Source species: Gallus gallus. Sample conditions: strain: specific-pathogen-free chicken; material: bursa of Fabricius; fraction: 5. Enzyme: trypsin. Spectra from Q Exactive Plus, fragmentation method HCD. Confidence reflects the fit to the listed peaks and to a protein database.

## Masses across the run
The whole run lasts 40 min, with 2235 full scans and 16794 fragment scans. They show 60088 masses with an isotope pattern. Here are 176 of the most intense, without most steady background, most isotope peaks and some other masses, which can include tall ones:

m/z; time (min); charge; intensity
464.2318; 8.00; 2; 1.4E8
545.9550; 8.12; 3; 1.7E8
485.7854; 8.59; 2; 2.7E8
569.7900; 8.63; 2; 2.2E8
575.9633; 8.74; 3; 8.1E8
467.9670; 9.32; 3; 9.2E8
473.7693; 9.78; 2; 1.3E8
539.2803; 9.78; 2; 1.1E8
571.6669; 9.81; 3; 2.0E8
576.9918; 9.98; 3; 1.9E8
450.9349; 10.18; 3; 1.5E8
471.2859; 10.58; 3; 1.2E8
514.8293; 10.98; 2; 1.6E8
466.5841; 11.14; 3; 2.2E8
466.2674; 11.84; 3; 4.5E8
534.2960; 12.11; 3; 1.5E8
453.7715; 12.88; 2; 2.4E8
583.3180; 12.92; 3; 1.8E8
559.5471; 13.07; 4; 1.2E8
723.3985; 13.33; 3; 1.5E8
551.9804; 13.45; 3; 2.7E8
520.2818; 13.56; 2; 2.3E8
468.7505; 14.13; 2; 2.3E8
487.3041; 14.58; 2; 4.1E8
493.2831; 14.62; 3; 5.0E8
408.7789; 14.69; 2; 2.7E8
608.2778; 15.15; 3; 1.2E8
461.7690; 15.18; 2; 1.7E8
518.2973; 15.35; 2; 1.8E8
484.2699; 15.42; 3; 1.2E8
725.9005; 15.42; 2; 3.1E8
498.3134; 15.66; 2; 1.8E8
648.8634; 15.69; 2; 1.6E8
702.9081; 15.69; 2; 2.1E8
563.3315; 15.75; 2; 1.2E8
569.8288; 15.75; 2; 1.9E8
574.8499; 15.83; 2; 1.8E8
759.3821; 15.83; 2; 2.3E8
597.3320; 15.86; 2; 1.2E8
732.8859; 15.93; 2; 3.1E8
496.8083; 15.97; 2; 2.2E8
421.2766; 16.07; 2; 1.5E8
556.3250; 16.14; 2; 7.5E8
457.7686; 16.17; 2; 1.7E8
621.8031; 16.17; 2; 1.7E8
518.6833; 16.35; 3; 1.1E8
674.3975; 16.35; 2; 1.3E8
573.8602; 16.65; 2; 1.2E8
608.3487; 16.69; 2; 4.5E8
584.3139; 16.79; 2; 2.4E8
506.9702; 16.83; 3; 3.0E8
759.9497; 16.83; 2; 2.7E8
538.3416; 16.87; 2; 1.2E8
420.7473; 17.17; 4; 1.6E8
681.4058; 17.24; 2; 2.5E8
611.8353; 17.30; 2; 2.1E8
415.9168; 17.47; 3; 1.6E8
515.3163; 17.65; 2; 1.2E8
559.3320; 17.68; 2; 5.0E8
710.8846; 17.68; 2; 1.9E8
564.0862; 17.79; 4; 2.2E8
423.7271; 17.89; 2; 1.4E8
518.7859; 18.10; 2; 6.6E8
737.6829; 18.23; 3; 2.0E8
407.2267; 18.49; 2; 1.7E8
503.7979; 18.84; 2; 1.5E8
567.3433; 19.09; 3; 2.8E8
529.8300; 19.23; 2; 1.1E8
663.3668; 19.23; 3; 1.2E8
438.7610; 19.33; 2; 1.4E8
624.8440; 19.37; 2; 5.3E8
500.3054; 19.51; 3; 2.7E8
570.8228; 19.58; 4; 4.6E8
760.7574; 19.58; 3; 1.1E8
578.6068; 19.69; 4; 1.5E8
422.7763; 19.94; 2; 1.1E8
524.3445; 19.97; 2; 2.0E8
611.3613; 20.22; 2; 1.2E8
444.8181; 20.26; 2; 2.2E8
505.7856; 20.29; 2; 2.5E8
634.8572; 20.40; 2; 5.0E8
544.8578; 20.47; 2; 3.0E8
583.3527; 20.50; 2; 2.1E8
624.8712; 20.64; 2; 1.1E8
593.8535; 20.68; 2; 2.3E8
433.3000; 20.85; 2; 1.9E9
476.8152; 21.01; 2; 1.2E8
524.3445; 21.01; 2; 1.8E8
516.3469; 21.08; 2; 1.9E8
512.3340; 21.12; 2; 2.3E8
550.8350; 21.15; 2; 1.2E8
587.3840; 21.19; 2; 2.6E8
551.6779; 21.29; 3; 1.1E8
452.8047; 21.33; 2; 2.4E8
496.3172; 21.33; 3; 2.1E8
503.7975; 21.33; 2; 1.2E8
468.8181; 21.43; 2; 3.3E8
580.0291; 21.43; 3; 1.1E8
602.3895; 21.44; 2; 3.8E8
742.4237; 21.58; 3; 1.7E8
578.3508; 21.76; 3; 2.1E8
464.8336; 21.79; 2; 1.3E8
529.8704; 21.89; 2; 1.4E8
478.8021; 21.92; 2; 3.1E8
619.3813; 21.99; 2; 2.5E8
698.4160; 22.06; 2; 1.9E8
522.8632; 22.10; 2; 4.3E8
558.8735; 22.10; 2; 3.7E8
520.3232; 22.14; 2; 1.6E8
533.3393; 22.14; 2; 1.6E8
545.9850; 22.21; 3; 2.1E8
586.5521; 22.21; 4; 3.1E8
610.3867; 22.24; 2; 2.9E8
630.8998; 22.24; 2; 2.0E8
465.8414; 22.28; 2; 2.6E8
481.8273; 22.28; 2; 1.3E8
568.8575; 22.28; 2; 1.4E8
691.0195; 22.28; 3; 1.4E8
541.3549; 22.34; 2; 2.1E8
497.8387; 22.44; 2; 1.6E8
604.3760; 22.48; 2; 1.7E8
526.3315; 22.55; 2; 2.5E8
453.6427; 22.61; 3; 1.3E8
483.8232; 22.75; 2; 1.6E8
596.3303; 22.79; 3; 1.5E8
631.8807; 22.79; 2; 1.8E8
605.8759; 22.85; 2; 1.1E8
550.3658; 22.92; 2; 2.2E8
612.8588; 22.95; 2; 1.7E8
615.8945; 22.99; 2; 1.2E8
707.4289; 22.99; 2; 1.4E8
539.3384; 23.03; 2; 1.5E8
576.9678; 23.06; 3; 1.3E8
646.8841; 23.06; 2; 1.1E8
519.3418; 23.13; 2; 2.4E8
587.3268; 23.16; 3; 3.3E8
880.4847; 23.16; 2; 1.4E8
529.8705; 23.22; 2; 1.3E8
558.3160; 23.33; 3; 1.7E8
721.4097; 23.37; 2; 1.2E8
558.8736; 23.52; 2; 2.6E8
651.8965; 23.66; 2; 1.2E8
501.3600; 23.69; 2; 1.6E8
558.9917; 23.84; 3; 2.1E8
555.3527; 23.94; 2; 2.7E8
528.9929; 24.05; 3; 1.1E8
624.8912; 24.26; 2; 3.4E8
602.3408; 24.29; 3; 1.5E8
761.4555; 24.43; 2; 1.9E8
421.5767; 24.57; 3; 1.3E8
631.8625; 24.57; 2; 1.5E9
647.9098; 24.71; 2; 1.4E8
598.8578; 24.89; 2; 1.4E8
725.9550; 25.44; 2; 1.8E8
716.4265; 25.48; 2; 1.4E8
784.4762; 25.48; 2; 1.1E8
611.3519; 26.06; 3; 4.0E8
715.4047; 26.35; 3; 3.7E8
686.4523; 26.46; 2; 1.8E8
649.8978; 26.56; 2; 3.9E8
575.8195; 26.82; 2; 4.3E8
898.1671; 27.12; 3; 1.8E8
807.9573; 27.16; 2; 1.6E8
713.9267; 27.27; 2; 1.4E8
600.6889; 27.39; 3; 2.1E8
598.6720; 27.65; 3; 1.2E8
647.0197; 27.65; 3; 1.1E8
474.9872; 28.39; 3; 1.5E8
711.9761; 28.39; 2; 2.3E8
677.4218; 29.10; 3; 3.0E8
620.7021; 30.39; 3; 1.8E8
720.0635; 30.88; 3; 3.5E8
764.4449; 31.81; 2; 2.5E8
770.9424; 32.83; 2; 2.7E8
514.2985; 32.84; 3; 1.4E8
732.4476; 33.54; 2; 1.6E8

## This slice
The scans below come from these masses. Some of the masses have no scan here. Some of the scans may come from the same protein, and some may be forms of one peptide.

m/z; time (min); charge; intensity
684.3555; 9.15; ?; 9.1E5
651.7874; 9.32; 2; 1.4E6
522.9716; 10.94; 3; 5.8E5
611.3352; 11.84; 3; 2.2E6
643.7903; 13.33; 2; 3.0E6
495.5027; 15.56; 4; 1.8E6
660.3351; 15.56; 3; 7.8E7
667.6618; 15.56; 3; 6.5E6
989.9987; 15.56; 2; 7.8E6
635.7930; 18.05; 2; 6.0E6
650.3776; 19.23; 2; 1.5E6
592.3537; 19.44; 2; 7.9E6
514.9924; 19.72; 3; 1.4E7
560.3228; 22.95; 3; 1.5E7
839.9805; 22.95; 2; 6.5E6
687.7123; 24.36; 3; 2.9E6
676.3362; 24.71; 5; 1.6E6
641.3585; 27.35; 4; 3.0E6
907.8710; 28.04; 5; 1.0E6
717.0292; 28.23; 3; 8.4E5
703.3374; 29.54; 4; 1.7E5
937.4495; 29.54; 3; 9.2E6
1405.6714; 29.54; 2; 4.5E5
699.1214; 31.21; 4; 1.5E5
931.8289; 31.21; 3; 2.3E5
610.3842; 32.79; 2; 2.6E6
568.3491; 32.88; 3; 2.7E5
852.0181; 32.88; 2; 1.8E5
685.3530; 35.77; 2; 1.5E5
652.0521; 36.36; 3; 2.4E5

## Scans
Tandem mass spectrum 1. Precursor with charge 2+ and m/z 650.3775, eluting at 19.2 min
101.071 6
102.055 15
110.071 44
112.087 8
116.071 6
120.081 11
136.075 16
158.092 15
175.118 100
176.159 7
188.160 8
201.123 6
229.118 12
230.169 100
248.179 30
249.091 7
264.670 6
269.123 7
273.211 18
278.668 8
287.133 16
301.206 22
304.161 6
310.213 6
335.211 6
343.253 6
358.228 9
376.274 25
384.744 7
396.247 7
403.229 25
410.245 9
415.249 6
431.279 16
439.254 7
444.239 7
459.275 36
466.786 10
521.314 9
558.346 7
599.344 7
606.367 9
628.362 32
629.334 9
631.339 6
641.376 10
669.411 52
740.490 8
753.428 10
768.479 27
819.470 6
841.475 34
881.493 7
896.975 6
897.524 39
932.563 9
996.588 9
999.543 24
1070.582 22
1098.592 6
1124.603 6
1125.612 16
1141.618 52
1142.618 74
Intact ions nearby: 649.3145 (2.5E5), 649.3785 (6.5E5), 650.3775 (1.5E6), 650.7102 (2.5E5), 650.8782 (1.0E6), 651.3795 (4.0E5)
Possible identities:
1. [TMT6plex]-AGTPLVEVER (0.99)
Protein: Antithrombin-III (SERPINC1, A0A8V0YCY1)
Marked peaks:
102.055	immonium E
112.087	immonium R-NH3
158.092	y1-NH3
175.118	y1
230.169	cleaved tag
273.211	a1
287.133	y2-NH3
301.206	b1
304.161	y2
310.213	internal-PLV
358.228	b2
403.229	y3
431.279	a3
439.254	internal-PLVE
459.275	b3
631.339	y5
641.376	prec-H2O^2+
669.411	b5
740.490	a6
768.479	b6
841.475	y7
897.524	b7
996.588	b8
999.543	y9

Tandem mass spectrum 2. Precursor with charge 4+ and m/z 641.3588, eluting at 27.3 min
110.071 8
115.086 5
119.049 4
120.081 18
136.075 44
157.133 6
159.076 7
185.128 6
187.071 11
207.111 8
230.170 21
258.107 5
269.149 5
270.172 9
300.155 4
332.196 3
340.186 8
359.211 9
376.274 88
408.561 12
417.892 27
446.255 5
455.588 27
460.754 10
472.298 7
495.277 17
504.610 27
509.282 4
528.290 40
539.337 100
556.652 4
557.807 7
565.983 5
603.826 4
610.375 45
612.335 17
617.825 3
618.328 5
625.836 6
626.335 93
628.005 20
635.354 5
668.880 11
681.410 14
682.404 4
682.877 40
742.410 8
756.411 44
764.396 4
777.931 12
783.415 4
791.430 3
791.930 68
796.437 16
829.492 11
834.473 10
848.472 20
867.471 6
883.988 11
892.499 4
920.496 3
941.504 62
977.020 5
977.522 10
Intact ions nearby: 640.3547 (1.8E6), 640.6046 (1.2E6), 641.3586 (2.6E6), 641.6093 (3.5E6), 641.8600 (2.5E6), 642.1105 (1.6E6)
Possible identities:
1. [TMT6plex]-ELYERPPHLFALADAAYK[TMT6plex] (0.50)
2. [TMT6plex]-ELYERPPHLFAIADAAYK[TMT6plex] (0.50)
Protein: Unconventional myosin-Ig (MYO1G, Q5ZMC2)
Marked peaks, taking the likeliest candidate:
110.071	immonium H
120.081	immonium F
136.075	immonium Y
157.133	internal-AL-CO
159.076	internal-AD-CO
185.128	internal-AL
187.071	internal-AD
230.170	cleaved tag
258.107	internal-ADA
270.172	y2^2+
300.155	internal-LAD
332.196	internal-LFA
359.211	b1
376.274	y1
417.892	b8^3+
455.588	b9^3+
460.754	b5^2+
472.298	b2
504.610	b10^3+
509.282	b6^2+
528.290	b11^3+
539.337	y2
557.807	b7^2+
565.983	b12^3+
610.375	y3
617.825	b8-NH3^2+
618.328	b8-NH3^2+ isotope
626.335	b8^2+
628.005	b14^3+
635.354	b3
681.410	y4
682.877	b9^2+
756.411	b10^2+
764.396	b4
783.415	b11-NH3^2+
791.930	b11^2+
796.437	y5
848.472	b12^2+
867.471	y6
883.988	b13^2+
920.496	b5
941.504	b14^2+
977.020	b15^2+
977.522	b15^2+ isotope

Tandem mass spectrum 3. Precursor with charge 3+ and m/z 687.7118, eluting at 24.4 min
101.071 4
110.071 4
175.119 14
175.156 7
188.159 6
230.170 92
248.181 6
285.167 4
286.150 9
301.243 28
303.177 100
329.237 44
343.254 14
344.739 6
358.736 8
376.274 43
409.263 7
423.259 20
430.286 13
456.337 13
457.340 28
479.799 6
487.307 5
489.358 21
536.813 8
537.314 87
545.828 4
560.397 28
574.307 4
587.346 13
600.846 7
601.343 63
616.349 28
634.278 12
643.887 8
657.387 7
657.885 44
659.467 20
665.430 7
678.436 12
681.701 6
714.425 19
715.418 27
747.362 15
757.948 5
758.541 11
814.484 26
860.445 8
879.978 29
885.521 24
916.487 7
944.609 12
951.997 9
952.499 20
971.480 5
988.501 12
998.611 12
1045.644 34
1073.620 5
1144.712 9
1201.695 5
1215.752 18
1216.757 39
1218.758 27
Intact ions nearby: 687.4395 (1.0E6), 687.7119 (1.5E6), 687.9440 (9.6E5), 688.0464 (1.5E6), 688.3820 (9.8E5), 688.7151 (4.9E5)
Possible identities:
1. [TMT6plex]-K[TMT6plex]EELDQLLSEDQR (0.99)
Protein: Thyroid hormone receptor interactor 11 (TRIP11, A0A8V0YKE2)
Marked peaks:
101.071	immonium Q
175.119	y1
230.170	cleaved tag
285.167	y2-H2O
286.150	y2-NH3
303.177	y2
358.736	b2^2+
423.259	b3^2+
479.799	b4^2+
537.314	b5^2+
601.343	b6^2+
634.278	y5
657.885	b7^2+
681.701	prec-H2O^3+
714.425	b8^2+
747.362	y6
757.948	b9^2+
860.445	y7
879.978	b11^2+
971.480	y8-NH3
988.501	y8
1073.620	b5
Likely interfering peptide: [TMT6plex]-VTGEVVALK[TMT6plex] (2+, m/z 687.44): y1 376.274, b2 430.286, b3 487.307, y2 489.358, y3 560.397, b4 616.349, y4 659.467, b5 715.418, b6 814.484, b7 885.521, b8 998.611, y8 1045.644

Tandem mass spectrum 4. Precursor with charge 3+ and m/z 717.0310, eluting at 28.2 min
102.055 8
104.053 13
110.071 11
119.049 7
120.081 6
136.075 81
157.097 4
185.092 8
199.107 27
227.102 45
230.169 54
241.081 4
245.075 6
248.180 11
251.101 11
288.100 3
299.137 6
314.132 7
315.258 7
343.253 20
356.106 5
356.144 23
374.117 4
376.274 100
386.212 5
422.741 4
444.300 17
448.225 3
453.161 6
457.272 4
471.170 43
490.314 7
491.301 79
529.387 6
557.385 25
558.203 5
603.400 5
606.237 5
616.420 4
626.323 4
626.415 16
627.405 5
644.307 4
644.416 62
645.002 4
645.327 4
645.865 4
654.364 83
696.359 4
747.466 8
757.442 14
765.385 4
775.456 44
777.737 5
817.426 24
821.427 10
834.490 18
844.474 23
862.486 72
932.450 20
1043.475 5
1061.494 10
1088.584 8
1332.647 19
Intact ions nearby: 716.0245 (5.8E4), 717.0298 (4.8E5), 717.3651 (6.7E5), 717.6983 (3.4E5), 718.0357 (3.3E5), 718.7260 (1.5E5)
Possible identities:
1. [TMT6plex]-LTLSMSPEEDYYDK[TMT6plex] (0.99)
Protein: Presequence protease, mitochondrial (PITRM1, A0A8V0XRX1)
Marked peaks:
102.055	immonium E
104.053	immonium M
136.075	immonium Y
157.097	internal-SP-CO
185.092	internal-SP
199.107	internal-PE-CO
227.102	internal-PE
230.169	cleaved tag
245.075	internal-ED
314.132	internal-SPE
315.258	a1
343.253	b1
356.106	internal-EED-H2O
356.144	internal-PEE
374.117	internal-EED
376.274	y1
444.300	b2
471.170	internal-PEED
491.301	y2
529.387	a3
557.385	b3
616.420	a4
644.416	b4
654.364	y3
747.466	a5
757.442	b5-H2O
775.456	b5
817.426	y4
834.490	a6
844.474	b6-H2O
862.486	b6
932.450	y5
1043.475	y6-H2O
1061.494	y6
1088.584	b8
1332.647	b10

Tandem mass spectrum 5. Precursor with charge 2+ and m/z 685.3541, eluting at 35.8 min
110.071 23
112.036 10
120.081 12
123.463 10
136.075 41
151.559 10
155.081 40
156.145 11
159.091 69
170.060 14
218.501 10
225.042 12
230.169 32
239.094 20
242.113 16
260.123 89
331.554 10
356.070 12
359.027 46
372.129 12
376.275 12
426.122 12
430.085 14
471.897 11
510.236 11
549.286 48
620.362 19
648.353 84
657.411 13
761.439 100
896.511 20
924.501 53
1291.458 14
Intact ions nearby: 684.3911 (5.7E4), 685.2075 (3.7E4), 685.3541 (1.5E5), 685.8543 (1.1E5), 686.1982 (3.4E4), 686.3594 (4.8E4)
Possible identities:
1. [TMT6plex]-DGFVLYWPGS (0.85)
2. none of these (0.15)
Protein: Unconventional myosin-Ig (MYO1G, Q5ZMC2)
Marked peaks:
120.081	immonium F
136.075	immonium Y
155.081	internal-PG
159.091	immonium W
230.169	cleaved tag
242.113	y3-H2O
260.123	y3
549.286	b3
620.362	a4
648.353	b4
761.439	b5
896.511	a6
924.501	b6

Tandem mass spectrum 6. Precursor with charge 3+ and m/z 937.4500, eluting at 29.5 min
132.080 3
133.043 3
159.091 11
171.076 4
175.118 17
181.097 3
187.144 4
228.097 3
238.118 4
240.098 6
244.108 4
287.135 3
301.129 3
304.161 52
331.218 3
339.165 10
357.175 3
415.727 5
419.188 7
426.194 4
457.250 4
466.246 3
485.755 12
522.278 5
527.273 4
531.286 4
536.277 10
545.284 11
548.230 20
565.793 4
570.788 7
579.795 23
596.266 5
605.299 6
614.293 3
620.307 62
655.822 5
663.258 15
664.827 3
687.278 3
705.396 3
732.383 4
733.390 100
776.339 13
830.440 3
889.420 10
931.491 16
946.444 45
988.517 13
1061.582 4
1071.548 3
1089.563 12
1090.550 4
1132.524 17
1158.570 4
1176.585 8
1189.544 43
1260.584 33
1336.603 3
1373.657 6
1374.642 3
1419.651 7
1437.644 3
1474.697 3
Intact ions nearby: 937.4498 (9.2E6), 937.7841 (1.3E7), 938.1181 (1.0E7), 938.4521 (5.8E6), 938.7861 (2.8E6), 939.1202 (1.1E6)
Possible identities:
1. [TMT6plex]-TSSDLPTGTSC[Carbamidomethyl]TIAGWGLIDEDER (0.99)
Protein: Cathepsin G (CTSG, A0A8V1A7C1)
Marked peaks:
133.043	immonium C(cam)
159.091	immonium W
175.118	y1
244.108	internal-GW
287.135	y2-NH3
301.129	internal-GWG
304.161	y2
331.218	b1
357.175	internal-PTGT
419.188	y3
548.230	y4
620.307	b4
663.258	y5
705.396	a5
733.390	b5
776.339	y6
830.440	b6
889.420	y7
931.491	b7
946.444	y8
988.517	b8
1071.548	b9-H2O
1089.563	b9
1132.524	y9
1158.570	b10-H2O
1176.585	b10
1189.544	y10
1260.584	y11
1373.657	y12
1419.651	b12-H2O

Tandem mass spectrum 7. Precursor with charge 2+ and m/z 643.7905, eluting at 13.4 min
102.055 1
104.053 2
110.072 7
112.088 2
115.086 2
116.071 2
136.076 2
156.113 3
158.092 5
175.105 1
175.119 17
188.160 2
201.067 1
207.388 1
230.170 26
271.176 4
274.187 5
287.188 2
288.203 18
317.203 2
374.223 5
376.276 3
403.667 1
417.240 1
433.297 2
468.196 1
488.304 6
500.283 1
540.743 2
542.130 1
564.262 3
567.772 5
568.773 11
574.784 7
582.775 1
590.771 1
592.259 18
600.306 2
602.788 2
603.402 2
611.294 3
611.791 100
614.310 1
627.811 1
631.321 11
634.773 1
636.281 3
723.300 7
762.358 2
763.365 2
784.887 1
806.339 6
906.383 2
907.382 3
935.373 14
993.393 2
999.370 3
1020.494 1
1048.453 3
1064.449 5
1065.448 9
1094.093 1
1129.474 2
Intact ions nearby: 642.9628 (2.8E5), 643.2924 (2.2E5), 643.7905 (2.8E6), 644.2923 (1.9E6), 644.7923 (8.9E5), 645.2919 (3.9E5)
Possible identities:
1. [TMT6plex]-SC[Carbamidomethyl]DMM[Oxidation]ELR (0.95)
2. [TMT6plex]-SC[Carbamidomethyl]DM[Oxidation]MELR (0.05)
Protein: Cell division cycle and apoptosis regulator protein 1 (CCAR1, A0A8V0ZTK7)
Marked peaks, taking the likeliest candidate:
102.055	immonium E
104.053	immonium M
112.088	immonium R-NH3
158.092	y1-NH3
175.119	y1
230.170	cleaved tag
271.176	y2-NH3
288.203	y2
317.203	b1
417.240	y3
500.283	y4-CH4SO
564.262	a3
592.259	b3
611.791	prec-CH4SO^2+
631.321	y5-CH4SO
723.300	b4
806.339	b5-CH4SO
906.383	y7-CH4SO
935.373	b6-CH4SO
999.370	b6

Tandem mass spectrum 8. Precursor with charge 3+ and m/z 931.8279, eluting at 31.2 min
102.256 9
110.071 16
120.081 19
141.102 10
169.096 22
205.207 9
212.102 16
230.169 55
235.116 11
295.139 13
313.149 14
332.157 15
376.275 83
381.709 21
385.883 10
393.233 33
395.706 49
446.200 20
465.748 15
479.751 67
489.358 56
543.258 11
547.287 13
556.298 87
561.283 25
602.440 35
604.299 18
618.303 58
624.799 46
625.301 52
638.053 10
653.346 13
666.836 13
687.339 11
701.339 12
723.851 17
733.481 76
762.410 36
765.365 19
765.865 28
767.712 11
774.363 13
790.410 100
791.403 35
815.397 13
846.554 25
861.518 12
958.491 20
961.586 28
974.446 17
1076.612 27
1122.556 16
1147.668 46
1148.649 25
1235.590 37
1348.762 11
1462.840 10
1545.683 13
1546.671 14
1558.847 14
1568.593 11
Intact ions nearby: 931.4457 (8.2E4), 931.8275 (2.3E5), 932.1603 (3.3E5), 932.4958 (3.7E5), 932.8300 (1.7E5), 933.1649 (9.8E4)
Possible identities:
1. [TMT6plex]-YYPHPAYNPNTVAN[Deamidated]DIMLLK[TMT6plex] (0.99)
Protein: Cathepsin G (CTSG, A0A8V1A7C1)
Marked peaks:
110.071	immonium H
141.102	internal-PA-CO
169.096	internal-PA
212.102	internal-NP
230.169	cleaved tag
235.116	internal-PH
295.139	internal-PNT-H2O
313.149	internal-PNT
332.157	internal-PAY
376.275	y1
393.233	b1
395.706	b4^2+
446.200	internal-PAYN
479.751	b6^2+
489.358	y2
543.258	internal-PAYNP
556.298	b2
561.283	b7^2+
602.440	y3
618.303	b8^2+
653.346	b3
666.836	b9^2+
723.851	b10^2+
733.481	y4
762.410	a4
765.365	b11-H2O^2+
765.865	b11-NH3^2+
774.363	b11^2+
790.410	b4
815.397	b12-NH3^2+
846.554	y5
958.491	b6
961.586	y6
974.446	b15^2+
1076.612	y7
1147.668	y8
1235.590	b8
1558.847	y12

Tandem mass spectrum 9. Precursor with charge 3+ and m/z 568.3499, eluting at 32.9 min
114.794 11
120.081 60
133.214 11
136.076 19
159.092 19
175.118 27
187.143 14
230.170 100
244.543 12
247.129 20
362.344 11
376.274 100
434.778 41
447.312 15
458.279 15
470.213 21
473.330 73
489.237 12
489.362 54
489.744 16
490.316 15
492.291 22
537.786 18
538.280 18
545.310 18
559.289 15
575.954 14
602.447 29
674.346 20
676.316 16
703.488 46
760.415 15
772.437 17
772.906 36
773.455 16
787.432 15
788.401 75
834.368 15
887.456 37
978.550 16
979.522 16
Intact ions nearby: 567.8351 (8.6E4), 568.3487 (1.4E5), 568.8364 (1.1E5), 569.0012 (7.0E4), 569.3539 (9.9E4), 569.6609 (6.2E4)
Possible identities:
1. [TMT6plex]-DLSENVITLLK[TMT6plex] (0.99)
Protein: TBC domain-containing protein kinase-like protein (TBCK, Q5F361)
Marked peaks:
230.170	cleaved tag
376.274	y1
458.279	b2
489.362	y2
545.310	b3
602.447	y3
674.346	b4
703.488	y4
788.401	b5
887.456	b6

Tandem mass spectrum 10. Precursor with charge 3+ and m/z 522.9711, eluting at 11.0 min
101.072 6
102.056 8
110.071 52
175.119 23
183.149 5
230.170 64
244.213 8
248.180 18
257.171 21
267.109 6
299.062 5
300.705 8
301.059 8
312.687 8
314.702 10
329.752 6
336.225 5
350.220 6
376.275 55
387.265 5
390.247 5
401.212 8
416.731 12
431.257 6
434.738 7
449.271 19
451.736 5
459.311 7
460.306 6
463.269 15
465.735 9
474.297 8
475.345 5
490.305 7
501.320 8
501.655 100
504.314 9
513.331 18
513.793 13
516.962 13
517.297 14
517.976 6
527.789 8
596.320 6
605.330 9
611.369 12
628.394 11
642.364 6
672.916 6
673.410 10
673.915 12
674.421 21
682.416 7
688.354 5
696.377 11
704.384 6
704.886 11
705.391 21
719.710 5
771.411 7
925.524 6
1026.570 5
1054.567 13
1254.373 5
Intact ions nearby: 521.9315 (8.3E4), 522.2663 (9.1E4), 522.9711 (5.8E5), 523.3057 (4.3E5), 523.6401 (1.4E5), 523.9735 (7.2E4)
Possible identities:
1. [TMT6plex]-RLEAPEEHK[TMT6plex] (0.99)
Protein: Eukaryotic translation initiation factor 3 subunit J (EIF3J, Q5ZKA4)
Marked peaks:
102.056	immonium E
110.071	immonium H
230.170	cleaved tag
257.171	y2^2+
312.687	y3-H2O^2+
314.702	b3^2+
350.220	b4^2+
376.275	y1
434.738	y5^2+
463.269	b6^2+
513.331	y2
516.962	prec-H2O^3+
517.297	prec-NH3^3+
527.789	b7^2+
596.320	b8^2+
611.369	b3-NH3
628.394	b3
682.416	b4-NH3
771.411	y4
925.524	b6
1026.570	a7
1054.567	b7

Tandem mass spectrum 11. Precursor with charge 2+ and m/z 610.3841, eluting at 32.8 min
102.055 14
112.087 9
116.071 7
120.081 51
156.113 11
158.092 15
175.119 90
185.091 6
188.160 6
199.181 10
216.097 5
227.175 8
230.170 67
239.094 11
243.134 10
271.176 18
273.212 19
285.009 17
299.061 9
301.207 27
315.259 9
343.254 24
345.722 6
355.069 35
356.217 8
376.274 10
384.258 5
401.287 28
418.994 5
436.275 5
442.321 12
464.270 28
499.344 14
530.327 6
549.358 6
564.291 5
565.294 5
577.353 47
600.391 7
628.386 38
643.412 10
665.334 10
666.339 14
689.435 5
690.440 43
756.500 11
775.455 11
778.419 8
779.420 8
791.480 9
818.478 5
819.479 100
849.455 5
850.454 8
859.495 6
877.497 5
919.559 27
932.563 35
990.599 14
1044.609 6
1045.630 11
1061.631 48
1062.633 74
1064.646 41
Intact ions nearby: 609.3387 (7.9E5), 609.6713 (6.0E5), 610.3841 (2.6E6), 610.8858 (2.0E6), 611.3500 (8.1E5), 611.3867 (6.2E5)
Possible identities:
1. [TMT6plex]-AYLLELIR (0.99)
Protein: Unconventional myosin-Ig (MYO1G, Q5ZMC2)
Marked peaks:
102.055	immonium E
112.087	immonium R-NH3
158.092	y1-NH3
175.119	y1
199.181	internal-LL-CO
227.175	internal-LL
230.170	cleaved tag
243.134	internal-LE
271.176	y2-NH3
273.212	a1
301.207	b1
356.217	internal-LLE
384.258	y3-NH3
401.287	y3
436.275	a2
464.270	b2
530.327	y4
549.358	a3
577.353	b3
643.412	y5
690.440	b4
756.500	y6
791.480	a5
819.479	b5
919.559	y7
932.563	b6

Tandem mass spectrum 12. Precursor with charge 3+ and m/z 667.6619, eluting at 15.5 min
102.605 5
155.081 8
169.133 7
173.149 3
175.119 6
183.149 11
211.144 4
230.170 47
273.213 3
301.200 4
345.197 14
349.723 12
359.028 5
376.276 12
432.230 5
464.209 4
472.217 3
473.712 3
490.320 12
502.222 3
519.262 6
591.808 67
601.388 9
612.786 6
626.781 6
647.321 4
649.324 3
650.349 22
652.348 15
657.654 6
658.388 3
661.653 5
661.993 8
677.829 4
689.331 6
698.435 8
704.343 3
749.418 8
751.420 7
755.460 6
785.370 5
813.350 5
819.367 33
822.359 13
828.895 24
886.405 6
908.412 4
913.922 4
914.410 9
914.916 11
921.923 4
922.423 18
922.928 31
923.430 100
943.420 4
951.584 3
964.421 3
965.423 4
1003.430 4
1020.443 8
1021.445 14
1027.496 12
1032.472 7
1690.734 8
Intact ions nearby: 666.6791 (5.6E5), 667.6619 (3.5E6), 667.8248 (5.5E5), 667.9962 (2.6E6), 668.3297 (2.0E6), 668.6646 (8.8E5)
Possible identities: none found

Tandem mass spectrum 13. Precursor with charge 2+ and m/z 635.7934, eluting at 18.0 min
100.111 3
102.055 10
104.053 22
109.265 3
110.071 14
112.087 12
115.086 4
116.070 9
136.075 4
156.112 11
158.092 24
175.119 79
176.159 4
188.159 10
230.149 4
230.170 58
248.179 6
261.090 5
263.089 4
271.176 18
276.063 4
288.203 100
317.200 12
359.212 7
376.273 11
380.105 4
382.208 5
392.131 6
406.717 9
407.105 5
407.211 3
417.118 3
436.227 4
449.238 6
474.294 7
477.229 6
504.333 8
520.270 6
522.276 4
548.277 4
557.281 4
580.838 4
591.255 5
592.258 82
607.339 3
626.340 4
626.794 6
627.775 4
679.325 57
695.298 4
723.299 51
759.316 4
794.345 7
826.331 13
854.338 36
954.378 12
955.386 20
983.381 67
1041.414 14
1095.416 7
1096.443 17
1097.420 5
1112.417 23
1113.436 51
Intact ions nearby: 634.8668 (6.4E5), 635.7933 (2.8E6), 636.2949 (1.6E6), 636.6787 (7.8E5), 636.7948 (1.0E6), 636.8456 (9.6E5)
Against scan 7, the neutral mass is about 15.99 Da lighter. The peaks in common include that scan's b1, b3, b4, y1 and y2. Shifted by that mass: that scan's b6 to 983.381.
Possible identities:
1. [TMT6plex]-SC[Carbamidomethyl]DMMELR (0.99)
Protein: Cell division cycle and apoptosis regulator protein 1 (CCAR1, A0A8V0ZTK7)
Marked peaks:
102.055	immonium E
104.053	immonium M
112.087	immonium R-NH3
158.092	y1-NH3
175.119	y1
230.170	cleaved tag
261.090	internal-ME
263.089	internal-MM
271.176	y2-NH3
276.063	internal-C[Carbamidomethyl]D
288.203	y2
317.200	b1
392.131	internal-MME
407.105	internal-C[Carbamidomethyl]DM
449.238	a2
477.229	b2
592.258	b3
679.325	y5
695.298	a4
723.299	b4
794.345	y6
854.338	b5
954.378	y7
955.386	a6
983.381	b6

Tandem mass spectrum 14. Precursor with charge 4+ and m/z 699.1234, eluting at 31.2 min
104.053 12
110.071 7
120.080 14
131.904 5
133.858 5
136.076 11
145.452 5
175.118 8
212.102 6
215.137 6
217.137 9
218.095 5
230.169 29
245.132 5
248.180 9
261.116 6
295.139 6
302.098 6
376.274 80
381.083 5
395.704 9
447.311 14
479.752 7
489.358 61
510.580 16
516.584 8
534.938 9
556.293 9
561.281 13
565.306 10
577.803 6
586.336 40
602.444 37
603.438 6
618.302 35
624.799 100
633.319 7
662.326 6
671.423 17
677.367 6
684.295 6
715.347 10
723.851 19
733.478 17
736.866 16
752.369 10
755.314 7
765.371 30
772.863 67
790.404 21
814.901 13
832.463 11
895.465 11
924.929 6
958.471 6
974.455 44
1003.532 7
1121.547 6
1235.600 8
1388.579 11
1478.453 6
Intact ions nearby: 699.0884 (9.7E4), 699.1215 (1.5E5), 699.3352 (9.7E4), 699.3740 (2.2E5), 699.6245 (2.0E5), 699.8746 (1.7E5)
The same neutral mass as scan 8, in a different charge state and at about the same time. Shared peaks include that scan's b8, b8^2+, b10^2+, b15^2+, y1, y2, y3 and y4.
Possible identities:
1. [TMT6plex]-YYPHPAYNPNTVAN[Deamidated]DIMLLK[TMT6plex] (0.80)
2. [TMT6plex]-YYPHPAYNPN[Deamidated]TVANDIMLLK[TMT6plex] (0.10)
Protein: Cathepsin G (CTSG, A0A8V1A7C1)
Marked peaks, taking the likeliest candidate:
104.053	immonium M
110.071	immonium H
136.076	immonium Y
212.102	internal-NP
217.137	internal-IM-CO
230.169	cleaved tag
245.132	internal-IM
302.098	internal-AN[Deamidated]D
376.274	y1
395.704	b4^2+
479.752	b6^2+
489.358	y2
556.293	b2
561.281	b7^2+
602.444	y3
618.302	b8^2+
723.851	b10^2+
733.478	y4
765.371	b11-H2O^2+
790.404	b4
814.901	b12-H2O^2+
974.455	b15^2+
1121.547	b7
1235.600	b8

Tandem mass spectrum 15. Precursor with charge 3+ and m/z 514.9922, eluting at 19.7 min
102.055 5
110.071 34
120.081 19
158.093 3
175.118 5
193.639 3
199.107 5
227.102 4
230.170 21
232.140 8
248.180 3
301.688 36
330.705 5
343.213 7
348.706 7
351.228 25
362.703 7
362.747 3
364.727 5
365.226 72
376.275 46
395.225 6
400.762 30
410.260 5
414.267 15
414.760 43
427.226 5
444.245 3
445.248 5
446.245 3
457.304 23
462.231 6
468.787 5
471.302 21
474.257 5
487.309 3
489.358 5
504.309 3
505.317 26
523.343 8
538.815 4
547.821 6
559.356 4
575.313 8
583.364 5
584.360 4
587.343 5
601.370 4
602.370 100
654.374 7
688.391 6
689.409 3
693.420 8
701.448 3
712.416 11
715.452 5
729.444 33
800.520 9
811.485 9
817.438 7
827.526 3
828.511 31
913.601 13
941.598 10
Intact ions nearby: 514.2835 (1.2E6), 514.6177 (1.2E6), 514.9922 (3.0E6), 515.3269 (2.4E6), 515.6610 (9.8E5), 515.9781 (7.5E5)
Possible identities:
1. [TMT6plex]-RITEVIPEK[TMT6plex] (0.99)
Protein: Antithrombin-III (SERPINC1, A0A8V0YCY1)
Marked peaks:
102.055	immonium E
193.639	b1^2+
199.107	internal-PE-CO
227.102	internal-PE
230.170	cleaved tag
301.688	y3^2+
365.226	b4^2+
376.275	y1
414.760	b5^2+
471.302	b6^2+
487.309	y2-H2O
505.317	y2
584.360	y3-H2O
602.370	y3
701.448	a4
712.416	b4-NH3
715.452	y4
729.444	b4
800.520	a5
811.485	b5-NH3
828.511	b5
913.601	a6
941.598	b6

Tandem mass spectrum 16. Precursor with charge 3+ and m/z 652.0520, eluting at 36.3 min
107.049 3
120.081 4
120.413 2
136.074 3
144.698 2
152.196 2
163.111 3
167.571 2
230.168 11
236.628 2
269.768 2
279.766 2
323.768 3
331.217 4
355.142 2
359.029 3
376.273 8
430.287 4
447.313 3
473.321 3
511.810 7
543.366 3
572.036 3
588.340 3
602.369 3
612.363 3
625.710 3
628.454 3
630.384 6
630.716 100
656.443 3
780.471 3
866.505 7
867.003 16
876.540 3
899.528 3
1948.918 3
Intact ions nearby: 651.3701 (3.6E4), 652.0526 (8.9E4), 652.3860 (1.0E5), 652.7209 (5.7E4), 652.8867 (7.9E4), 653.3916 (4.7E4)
Possible identities: not identified

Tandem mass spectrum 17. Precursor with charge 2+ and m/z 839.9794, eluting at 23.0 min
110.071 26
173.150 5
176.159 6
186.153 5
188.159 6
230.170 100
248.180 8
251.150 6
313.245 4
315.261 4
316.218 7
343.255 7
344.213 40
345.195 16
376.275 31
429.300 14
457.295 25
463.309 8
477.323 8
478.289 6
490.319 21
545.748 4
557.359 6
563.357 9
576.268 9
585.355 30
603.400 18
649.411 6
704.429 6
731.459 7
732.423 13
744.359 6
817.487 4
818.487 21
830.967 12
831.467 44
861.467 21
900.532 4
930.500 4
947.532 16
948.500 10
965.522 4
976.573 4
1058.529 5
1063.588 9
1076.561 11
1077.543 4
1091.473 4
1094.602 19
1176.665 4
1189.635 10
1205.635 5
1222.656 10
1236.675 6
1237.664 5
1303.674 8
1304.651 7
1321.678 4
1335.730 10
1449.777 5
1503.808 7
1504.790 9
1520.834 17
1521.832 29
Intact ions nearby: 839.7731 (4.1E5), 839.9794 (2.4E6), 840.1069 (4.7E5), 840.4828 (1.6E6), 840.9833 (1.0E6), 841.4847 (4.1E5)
Possible identities:
1. [TMT6plex]-NLQFESQLNK[TMT6plex] (0.99)
Protein: Cell division cycle and apoptosis regulator protein 1 (CCAR1, A0A8V0ZTK7)
Marked peaks:
230.170	cleaved tag
316.218	a1
344.213	b1
376.275	y1
429.300	a2
457.295	b2
490.319	y2
557.359	a3
585.355	b3
603.400	y3
704.429	a4
731.459	y4
732.423	b4
818.487	y5
830.967	prec-H2O^2+
831.467	prec-NH3^2+
861.467	b5
947.532	y6
948.500	b6
1076.561	b7
1094.602	y7
1189.635	b8
1205.635	y8-NH3
1222.656	y8
1303.674	b9
1335.730	y9

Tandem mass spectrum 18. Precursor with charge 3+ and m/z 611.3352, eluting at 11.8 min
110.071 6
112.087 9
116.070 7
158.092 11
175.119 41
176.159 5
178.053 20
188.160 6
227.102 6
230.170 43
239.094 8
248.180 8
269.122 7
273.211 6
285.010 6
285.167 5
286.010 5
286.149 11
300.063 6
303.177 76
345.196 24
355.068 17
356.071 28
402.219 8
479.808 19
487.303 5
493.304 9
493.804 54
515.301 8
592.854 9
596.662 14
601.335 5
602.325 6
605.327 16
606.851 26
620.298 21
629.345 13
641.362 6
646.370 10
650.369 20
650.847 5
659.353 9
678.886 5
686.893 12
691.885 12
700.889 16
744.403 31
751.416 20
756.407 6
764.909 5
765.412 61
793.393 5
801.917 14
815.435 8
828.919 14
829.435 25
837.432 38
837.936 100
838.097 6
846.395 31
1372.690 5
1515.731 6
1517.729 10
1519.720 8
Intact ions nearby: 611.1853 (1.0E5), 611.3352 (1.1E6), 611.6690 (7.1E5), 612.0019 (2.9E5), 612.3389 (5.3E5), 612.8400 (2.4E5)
Possible identities:
1. [TMT6plex]-DGLNK[TMT6plex]PESTEQR (0.99)
Protein: Actin-related protein 8 (ACTR8, A0A8V1AHY0)
Marked peaks:
112.087	immonium R-NH3
158.092	y1-NH3
175.119	y1
227.102	internal-PE
230.170	cleaved tag
285.167	y2-H2O
286.149	y2-NH3
303.177	y2
345.196	b1
402.219	b2
487.303	a3
493.804	b5^2+
515.301	b3
602.325	y8^2+
605.327	prec-H2O^3+
606.851	b7^2+
620.298	y5
629.345	b4
641.362	b8-H2O^2+
650.369	b8^2+
659.353	y9^2+
691.885	b9-H2O^2+
700.889	b9^2+
744.403	y11^2+
756.407	b10-H2O^2+
765.412	b10^2+
829.435	b11^2+
846.395	y7

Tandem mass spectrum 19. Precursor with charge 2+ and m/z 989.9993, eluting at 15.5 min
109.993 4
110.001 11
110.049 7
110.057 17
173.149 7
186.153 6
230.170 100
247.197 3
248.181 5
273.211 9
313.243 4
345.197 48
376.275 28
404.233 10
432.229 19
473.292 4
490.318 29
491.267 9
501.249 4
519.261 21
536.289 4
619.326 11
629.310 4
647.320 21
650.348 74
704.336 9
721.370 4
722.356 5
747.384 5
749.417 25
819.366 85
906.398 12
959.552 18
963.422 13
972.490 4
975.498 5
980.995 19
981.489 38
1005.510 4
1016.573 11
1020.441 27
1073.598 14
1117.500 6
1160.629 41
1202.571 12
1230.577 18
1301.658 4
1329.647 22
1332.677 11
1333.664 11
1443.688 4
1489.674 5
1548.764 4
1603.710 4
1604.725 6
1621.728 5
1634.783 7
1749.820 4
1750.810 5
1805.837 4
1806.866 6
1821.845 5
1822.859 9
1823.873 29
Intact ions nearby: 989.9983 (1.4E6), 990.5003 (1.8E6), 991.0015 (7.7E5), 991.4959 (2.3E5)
Possible identities:
1. [TMT6plex]-DSSQGDSGGPLVC[Carbamidomethyl]NK[TMT6plex] (0.99)
Protein: Cathepsin G (CTSG, A0A8V1A7C1)
Marked peaks:
230.170	cleaved tag
345.197	b1
376.275	y1
404.233	a2
432.229	b2
473.292	y2-NH3
490.318	y2
491.267	a3
501.249	b3-H2O
519.261	b3
619.326	a4
629.310	b4-H2O
647.320	b4
650.348	y3
704.336	b5
722.356	y12-NH3^2+
749.417	y4
819.366	b6
906.398	b7
959.552	y6
963.422	b8
980.995	prec-H2O^2+
981.489	prec-NH3^2+
1016.573	y7
1020.441	b9
1073.598	y8
1117.500	b10
1160.629	y9
1230.577	b11
1301.658	a12
1329.647	b12
1332.677	y11
1489.674	b13
1603.710	b14
1604.725	b14 isotope
1634.783	y14

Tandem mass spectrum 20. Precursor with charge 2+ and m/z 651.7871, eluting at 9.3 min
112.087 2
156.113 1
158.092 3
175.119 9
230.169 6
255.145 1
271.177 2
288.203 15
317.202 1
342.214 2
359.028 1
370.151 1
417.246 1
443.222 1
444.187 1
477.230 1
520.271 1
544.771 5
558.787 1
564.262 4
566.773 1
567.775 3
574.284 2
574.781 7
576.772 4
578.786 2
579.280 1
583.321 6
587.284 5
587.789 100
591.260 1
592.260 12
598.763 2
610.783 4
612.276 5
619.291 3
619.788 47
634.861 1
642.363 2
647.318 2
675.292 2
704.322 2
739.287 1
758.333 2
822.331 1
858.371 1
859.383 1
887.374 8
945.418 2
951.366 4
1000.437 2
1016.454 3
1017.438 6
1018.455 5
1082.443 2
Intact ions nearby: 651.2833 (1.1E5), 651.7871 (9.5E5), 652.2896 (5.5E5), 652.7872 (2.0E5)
Relative to scan 7, this peptide measures about 15.99 Da heavier. Recurring here: that scan's b1, b3, y1, y2 and y3.
Possible identities:
1. [TMT6plex]-SC[Carbamidomethyl]DM[Oxidation]M[Oxidation]ELR (0.99)
Protein: Cell division cycle and apoptosis regulator protein 1 (CCAR1, A0A8V0ZTK7)
Marked peaks:
112.087	immonium R-NH3
158.092	y1-NH3
175.119	y1
230.169	cleaved tag
271.177	y2-NH3
288.203	y2
317.202	b1
417.246	y3
477.230	b2
564.262	a3
592.260	b3
619.788	prec-CH4SO^2+
647.318	y5-CH4SO
675.292	b4-CH4SO
822.331	b5-CH4SO

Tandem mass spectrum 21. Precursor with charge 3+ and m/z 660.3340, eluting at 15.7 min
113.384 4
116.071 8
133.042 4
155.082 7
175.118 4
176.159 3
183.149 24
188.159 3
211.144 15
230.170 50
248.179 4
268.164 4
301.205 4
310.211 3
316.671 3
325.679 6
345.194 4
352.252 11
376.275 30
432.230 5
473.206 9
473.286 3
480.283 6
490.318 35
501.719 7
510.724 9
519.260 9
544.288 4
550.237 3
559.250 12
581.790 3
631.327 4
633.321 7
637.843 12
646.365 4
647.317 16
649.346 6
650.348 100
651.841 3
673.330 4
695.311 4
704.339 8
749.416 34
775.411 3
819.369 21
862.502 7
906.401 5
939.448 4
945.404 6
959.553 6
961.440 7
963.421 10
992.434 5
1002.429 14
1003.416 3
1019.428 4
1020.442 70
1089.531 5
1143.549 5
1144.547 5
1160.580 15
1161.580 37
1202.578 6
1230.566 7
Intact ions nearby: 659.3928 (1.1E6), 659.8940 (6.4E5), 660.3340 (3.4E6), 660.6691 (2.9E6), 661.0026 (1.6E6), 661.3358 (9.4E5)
Same neutral mass as scan 19, at another charge and at about the same time. Shared peaks include that scan's b8, b9, b11, y1, y2, y3, y4 and y6.
Possible identities:
1. [TMT6plex]-DSSQGDSGGPLVC[Carbamidomethyl]NK[TMT6plex] (0.99)
Protein: Cathepsin G (CTSG, A0A8V1A7C1)
Marked peaks:
133.042	immonium C(cam)
155.082	internal-GP
183.149	internal-PL-CO
211.144	internal-PL
230.170	cleaved tag
268.164	internal-GPL
310.211	internal-PLV
325.679	y3^2+
345.194	b1
376.275	y1
432.230	b2
473.286	y2-NH3
480.283	y6^2+
490.318	y2
519.260	b3
633.321	y3-NH3
647.317	b4
650.348	y3
704.339	b5
749.416	y4
819.369	b6
862.502	y5
906.401	b7
945.404	b8-H2O
959.553	y6
963.421	b8
1002.429	b9-H2O
1003.416	b9-NH3
1020.442	b9
1202.578	a11
1230.566	b11

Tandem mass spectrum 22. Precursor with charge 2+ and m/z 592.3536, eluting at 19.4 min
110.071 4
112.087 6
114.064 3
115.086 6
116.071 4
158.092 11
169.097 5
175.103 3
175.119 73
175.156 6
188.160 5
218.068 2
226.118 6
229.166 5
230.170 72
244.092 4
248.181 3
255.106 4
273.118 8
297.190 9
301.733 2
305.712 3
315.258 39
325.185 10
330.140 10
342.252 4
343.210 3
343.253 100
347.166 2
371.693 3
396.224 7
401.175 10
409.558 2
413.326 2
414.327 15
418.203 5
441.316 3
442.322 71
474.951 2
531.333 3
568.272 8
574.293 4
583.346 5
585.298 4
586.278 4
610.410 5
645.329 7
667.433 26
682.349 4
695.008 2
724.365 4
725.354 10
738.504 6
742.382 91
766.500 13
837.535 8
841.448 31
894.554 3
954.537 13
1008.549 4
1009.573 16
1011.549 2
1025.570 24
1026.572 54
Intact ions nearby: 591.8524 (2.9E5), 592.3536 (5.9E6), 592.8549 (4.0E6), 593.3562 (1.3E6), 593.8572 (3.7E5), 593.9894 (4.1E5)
Possible identities:
1. [TMT6plex]-LVPAGVAGDR (0.99)
Protein: Eukaryotic translation initiation factor 3 subunit J (EIF3J, Q5ZKA4)
Marked peaks:
112.087	immonium R-NH3
158.092	y1-NH3
169.097	internal-PA
175.119	y1
226.118	internal-PAG
230.170	cleaved tag
244.092	internal-AGD
273.118	y2-NH3
315.258	a1
325.185	internal-VPAG
330.140	y3-NH3
343.253	b1
347.166	y3
371.693	y8^2+
396.224	internal-PAGVA
401.175	y4-NH3
414.327	a2
418.203	y4
442.322	b2
574.293	y6
583.346	prec-H2O^2+
610.410	b4
645.329	y7
667.433	b5
724.365	y8-H2O
725.354	y8-NH3
738.504	a6
742.382	y8
766.500	b6
837.535	b7
841.448	y9
894.554	b8
1009.573	b9

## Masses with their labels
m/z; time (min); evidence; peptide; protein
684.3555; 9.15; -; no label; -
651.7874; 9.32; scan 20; [TMT6plex]-SC[Carbamidomethyl]DM[Oxidation]M[Oxidation]ELR; CCAR1
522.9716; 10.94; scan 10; [TMT6plex]-RLEAPEEHK[TMT6plex]; EIF3J
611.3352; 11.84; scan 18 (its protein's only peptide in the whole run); [TMT6plex]-DGLNK[TMT6plex]PESTEQR; ACTR8 (rests on one peptide)
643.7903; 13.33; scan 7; [TMT6plex]-SC[Carbamidomethyl]DMM[Oxidation]ELR (site uncertain); CCAR1
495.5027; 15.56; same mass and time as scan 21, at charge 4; [TMT6plex]-DSSQGDSGGPLVC[Carbamidomethyl]NK[TMT6plex]; CTSG
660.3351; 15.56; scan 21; [TMT6plex]-DSSQGDSGGPLVC[Carbamidomethyl]NK[TMT6plex]; CTSG
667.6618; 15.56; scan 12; no label; -
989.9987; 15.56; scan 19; [TMT6plex]-DSSQGDSGGPLVC[Carbamidomethyl]NK[TMT6plex]; CTSG
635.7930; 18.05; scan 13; [TMT6plex]-SC[Carbamidomethyl]DMMELR; CCAR1
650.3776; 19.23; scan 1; [TMT6plex]-AGTPLVEVER; SERPINC1
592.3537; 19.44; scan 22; [TMT6plex]-LVPAGVAGDR; EIF3J
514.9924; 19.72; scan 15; [TMT6plex]-RITEVIPEK[TMT6plex]; SERPINC1
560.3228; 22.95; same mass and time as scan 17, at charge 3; [TMT6plex]-NLQFESQLNK[TMT6plex]; CCAR1
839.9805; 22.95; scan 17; [TMT6plex]-NLQFESQLNK[TMT6plex]; CCAR1
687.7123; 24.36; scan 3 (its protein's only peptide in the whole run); [TMT6plex]-K[TMT6plex]EELDQLLSEDQR; TRIP11 (rests on one peptide)
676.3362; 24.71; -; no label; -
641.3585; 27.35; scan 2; [TMT6plex]-ELYERPPHLFALADAAYK[TMT6plex] (I or L uncertain); MYO1G
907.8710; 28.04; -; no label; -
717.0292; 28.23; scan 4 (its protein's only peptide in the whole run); [TMT6plex]-LTLSMSPEEDYYDK[TMT6plex]; PITRM1 (rests on one peptide)
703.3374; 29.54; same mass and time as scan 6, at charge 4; [TMT6plex]-TSSDLPTGTSC[Carbamidomethyl]TIAGWGLIDEDER; CTSG
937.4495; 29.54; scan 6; [TMT6plex]-TSSDLPTGTSC[Carbamidomethyl]TIAGWGLIDEDER; CTSG
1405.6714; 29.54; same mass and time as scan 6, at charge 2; [TMT6plex]-TSSDLPTGTSC[Carbamidomethyl]TIAGWGLIDEDER; CTSG
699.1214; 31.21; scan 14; [TMT6plex]-YYPHPAYNPNTVAN[Deamidated]DIMLLK[TMT6plex] (uncertain); CTSG
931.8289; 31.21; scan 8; [TMT6plex]-YYPHPAYNPNTVAN[Deamidated]DIMLLK[TMT6plex]; CTSG
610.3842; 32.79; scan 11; [TMT6plex]-AYLLELIR; MYO1G
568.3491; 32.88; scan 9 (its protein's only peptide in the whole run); [TMT6plex]-DLSENVITLLK[TMT6plex]; TBCK (rests on one peptide)
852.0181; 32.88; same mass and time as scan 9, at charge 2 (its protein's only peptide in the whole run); [TMT6plex]-DLSENVITLLK[TMT6plex]; TBCK (rests on one peptide)
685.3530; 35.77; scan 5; [TMT6plex]-DGFVLYWPGS; MYO1G
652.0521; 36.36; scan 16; no label; -

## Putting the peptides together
- Scans 1 and 15: 2 peptides of Antithrombin-III (SERPINC1, A0A8V0YCY1). These scans cover residues 218-226 and 310-319 of its 473 residues.
- Scans 2, 5 and 11: 3 peptides of Unconventional myosin-Ig (MYO1G, Q5ZMC2). These scans cover residues 70-87, 739-746 and 998-1007 of its 1007 residues.
- Scans 6, 8, 14, 19 and 21: 3 peptides of Cathepsin G (CTSG, A0A8V1A7C1). These scans cover residues 98-117, 136-159 and 198-212 of its 245 residues.
- Scans 7, 13, 17 and 20: 2 peptides of Cell division cycle and apoptosis regulator protein 1 (CCAR1, A0A8V0ZTK7). These scans cover residues 376-383 and 1117-1126 of its 1163 residues.
- Scans 10 and 22: 2 peptides of Eukaryotic translation initiation factor 3 subunit J (EIF3J, Q5ZKA4). These scans cover residues 23-32 and 93-101 of its 252 residues.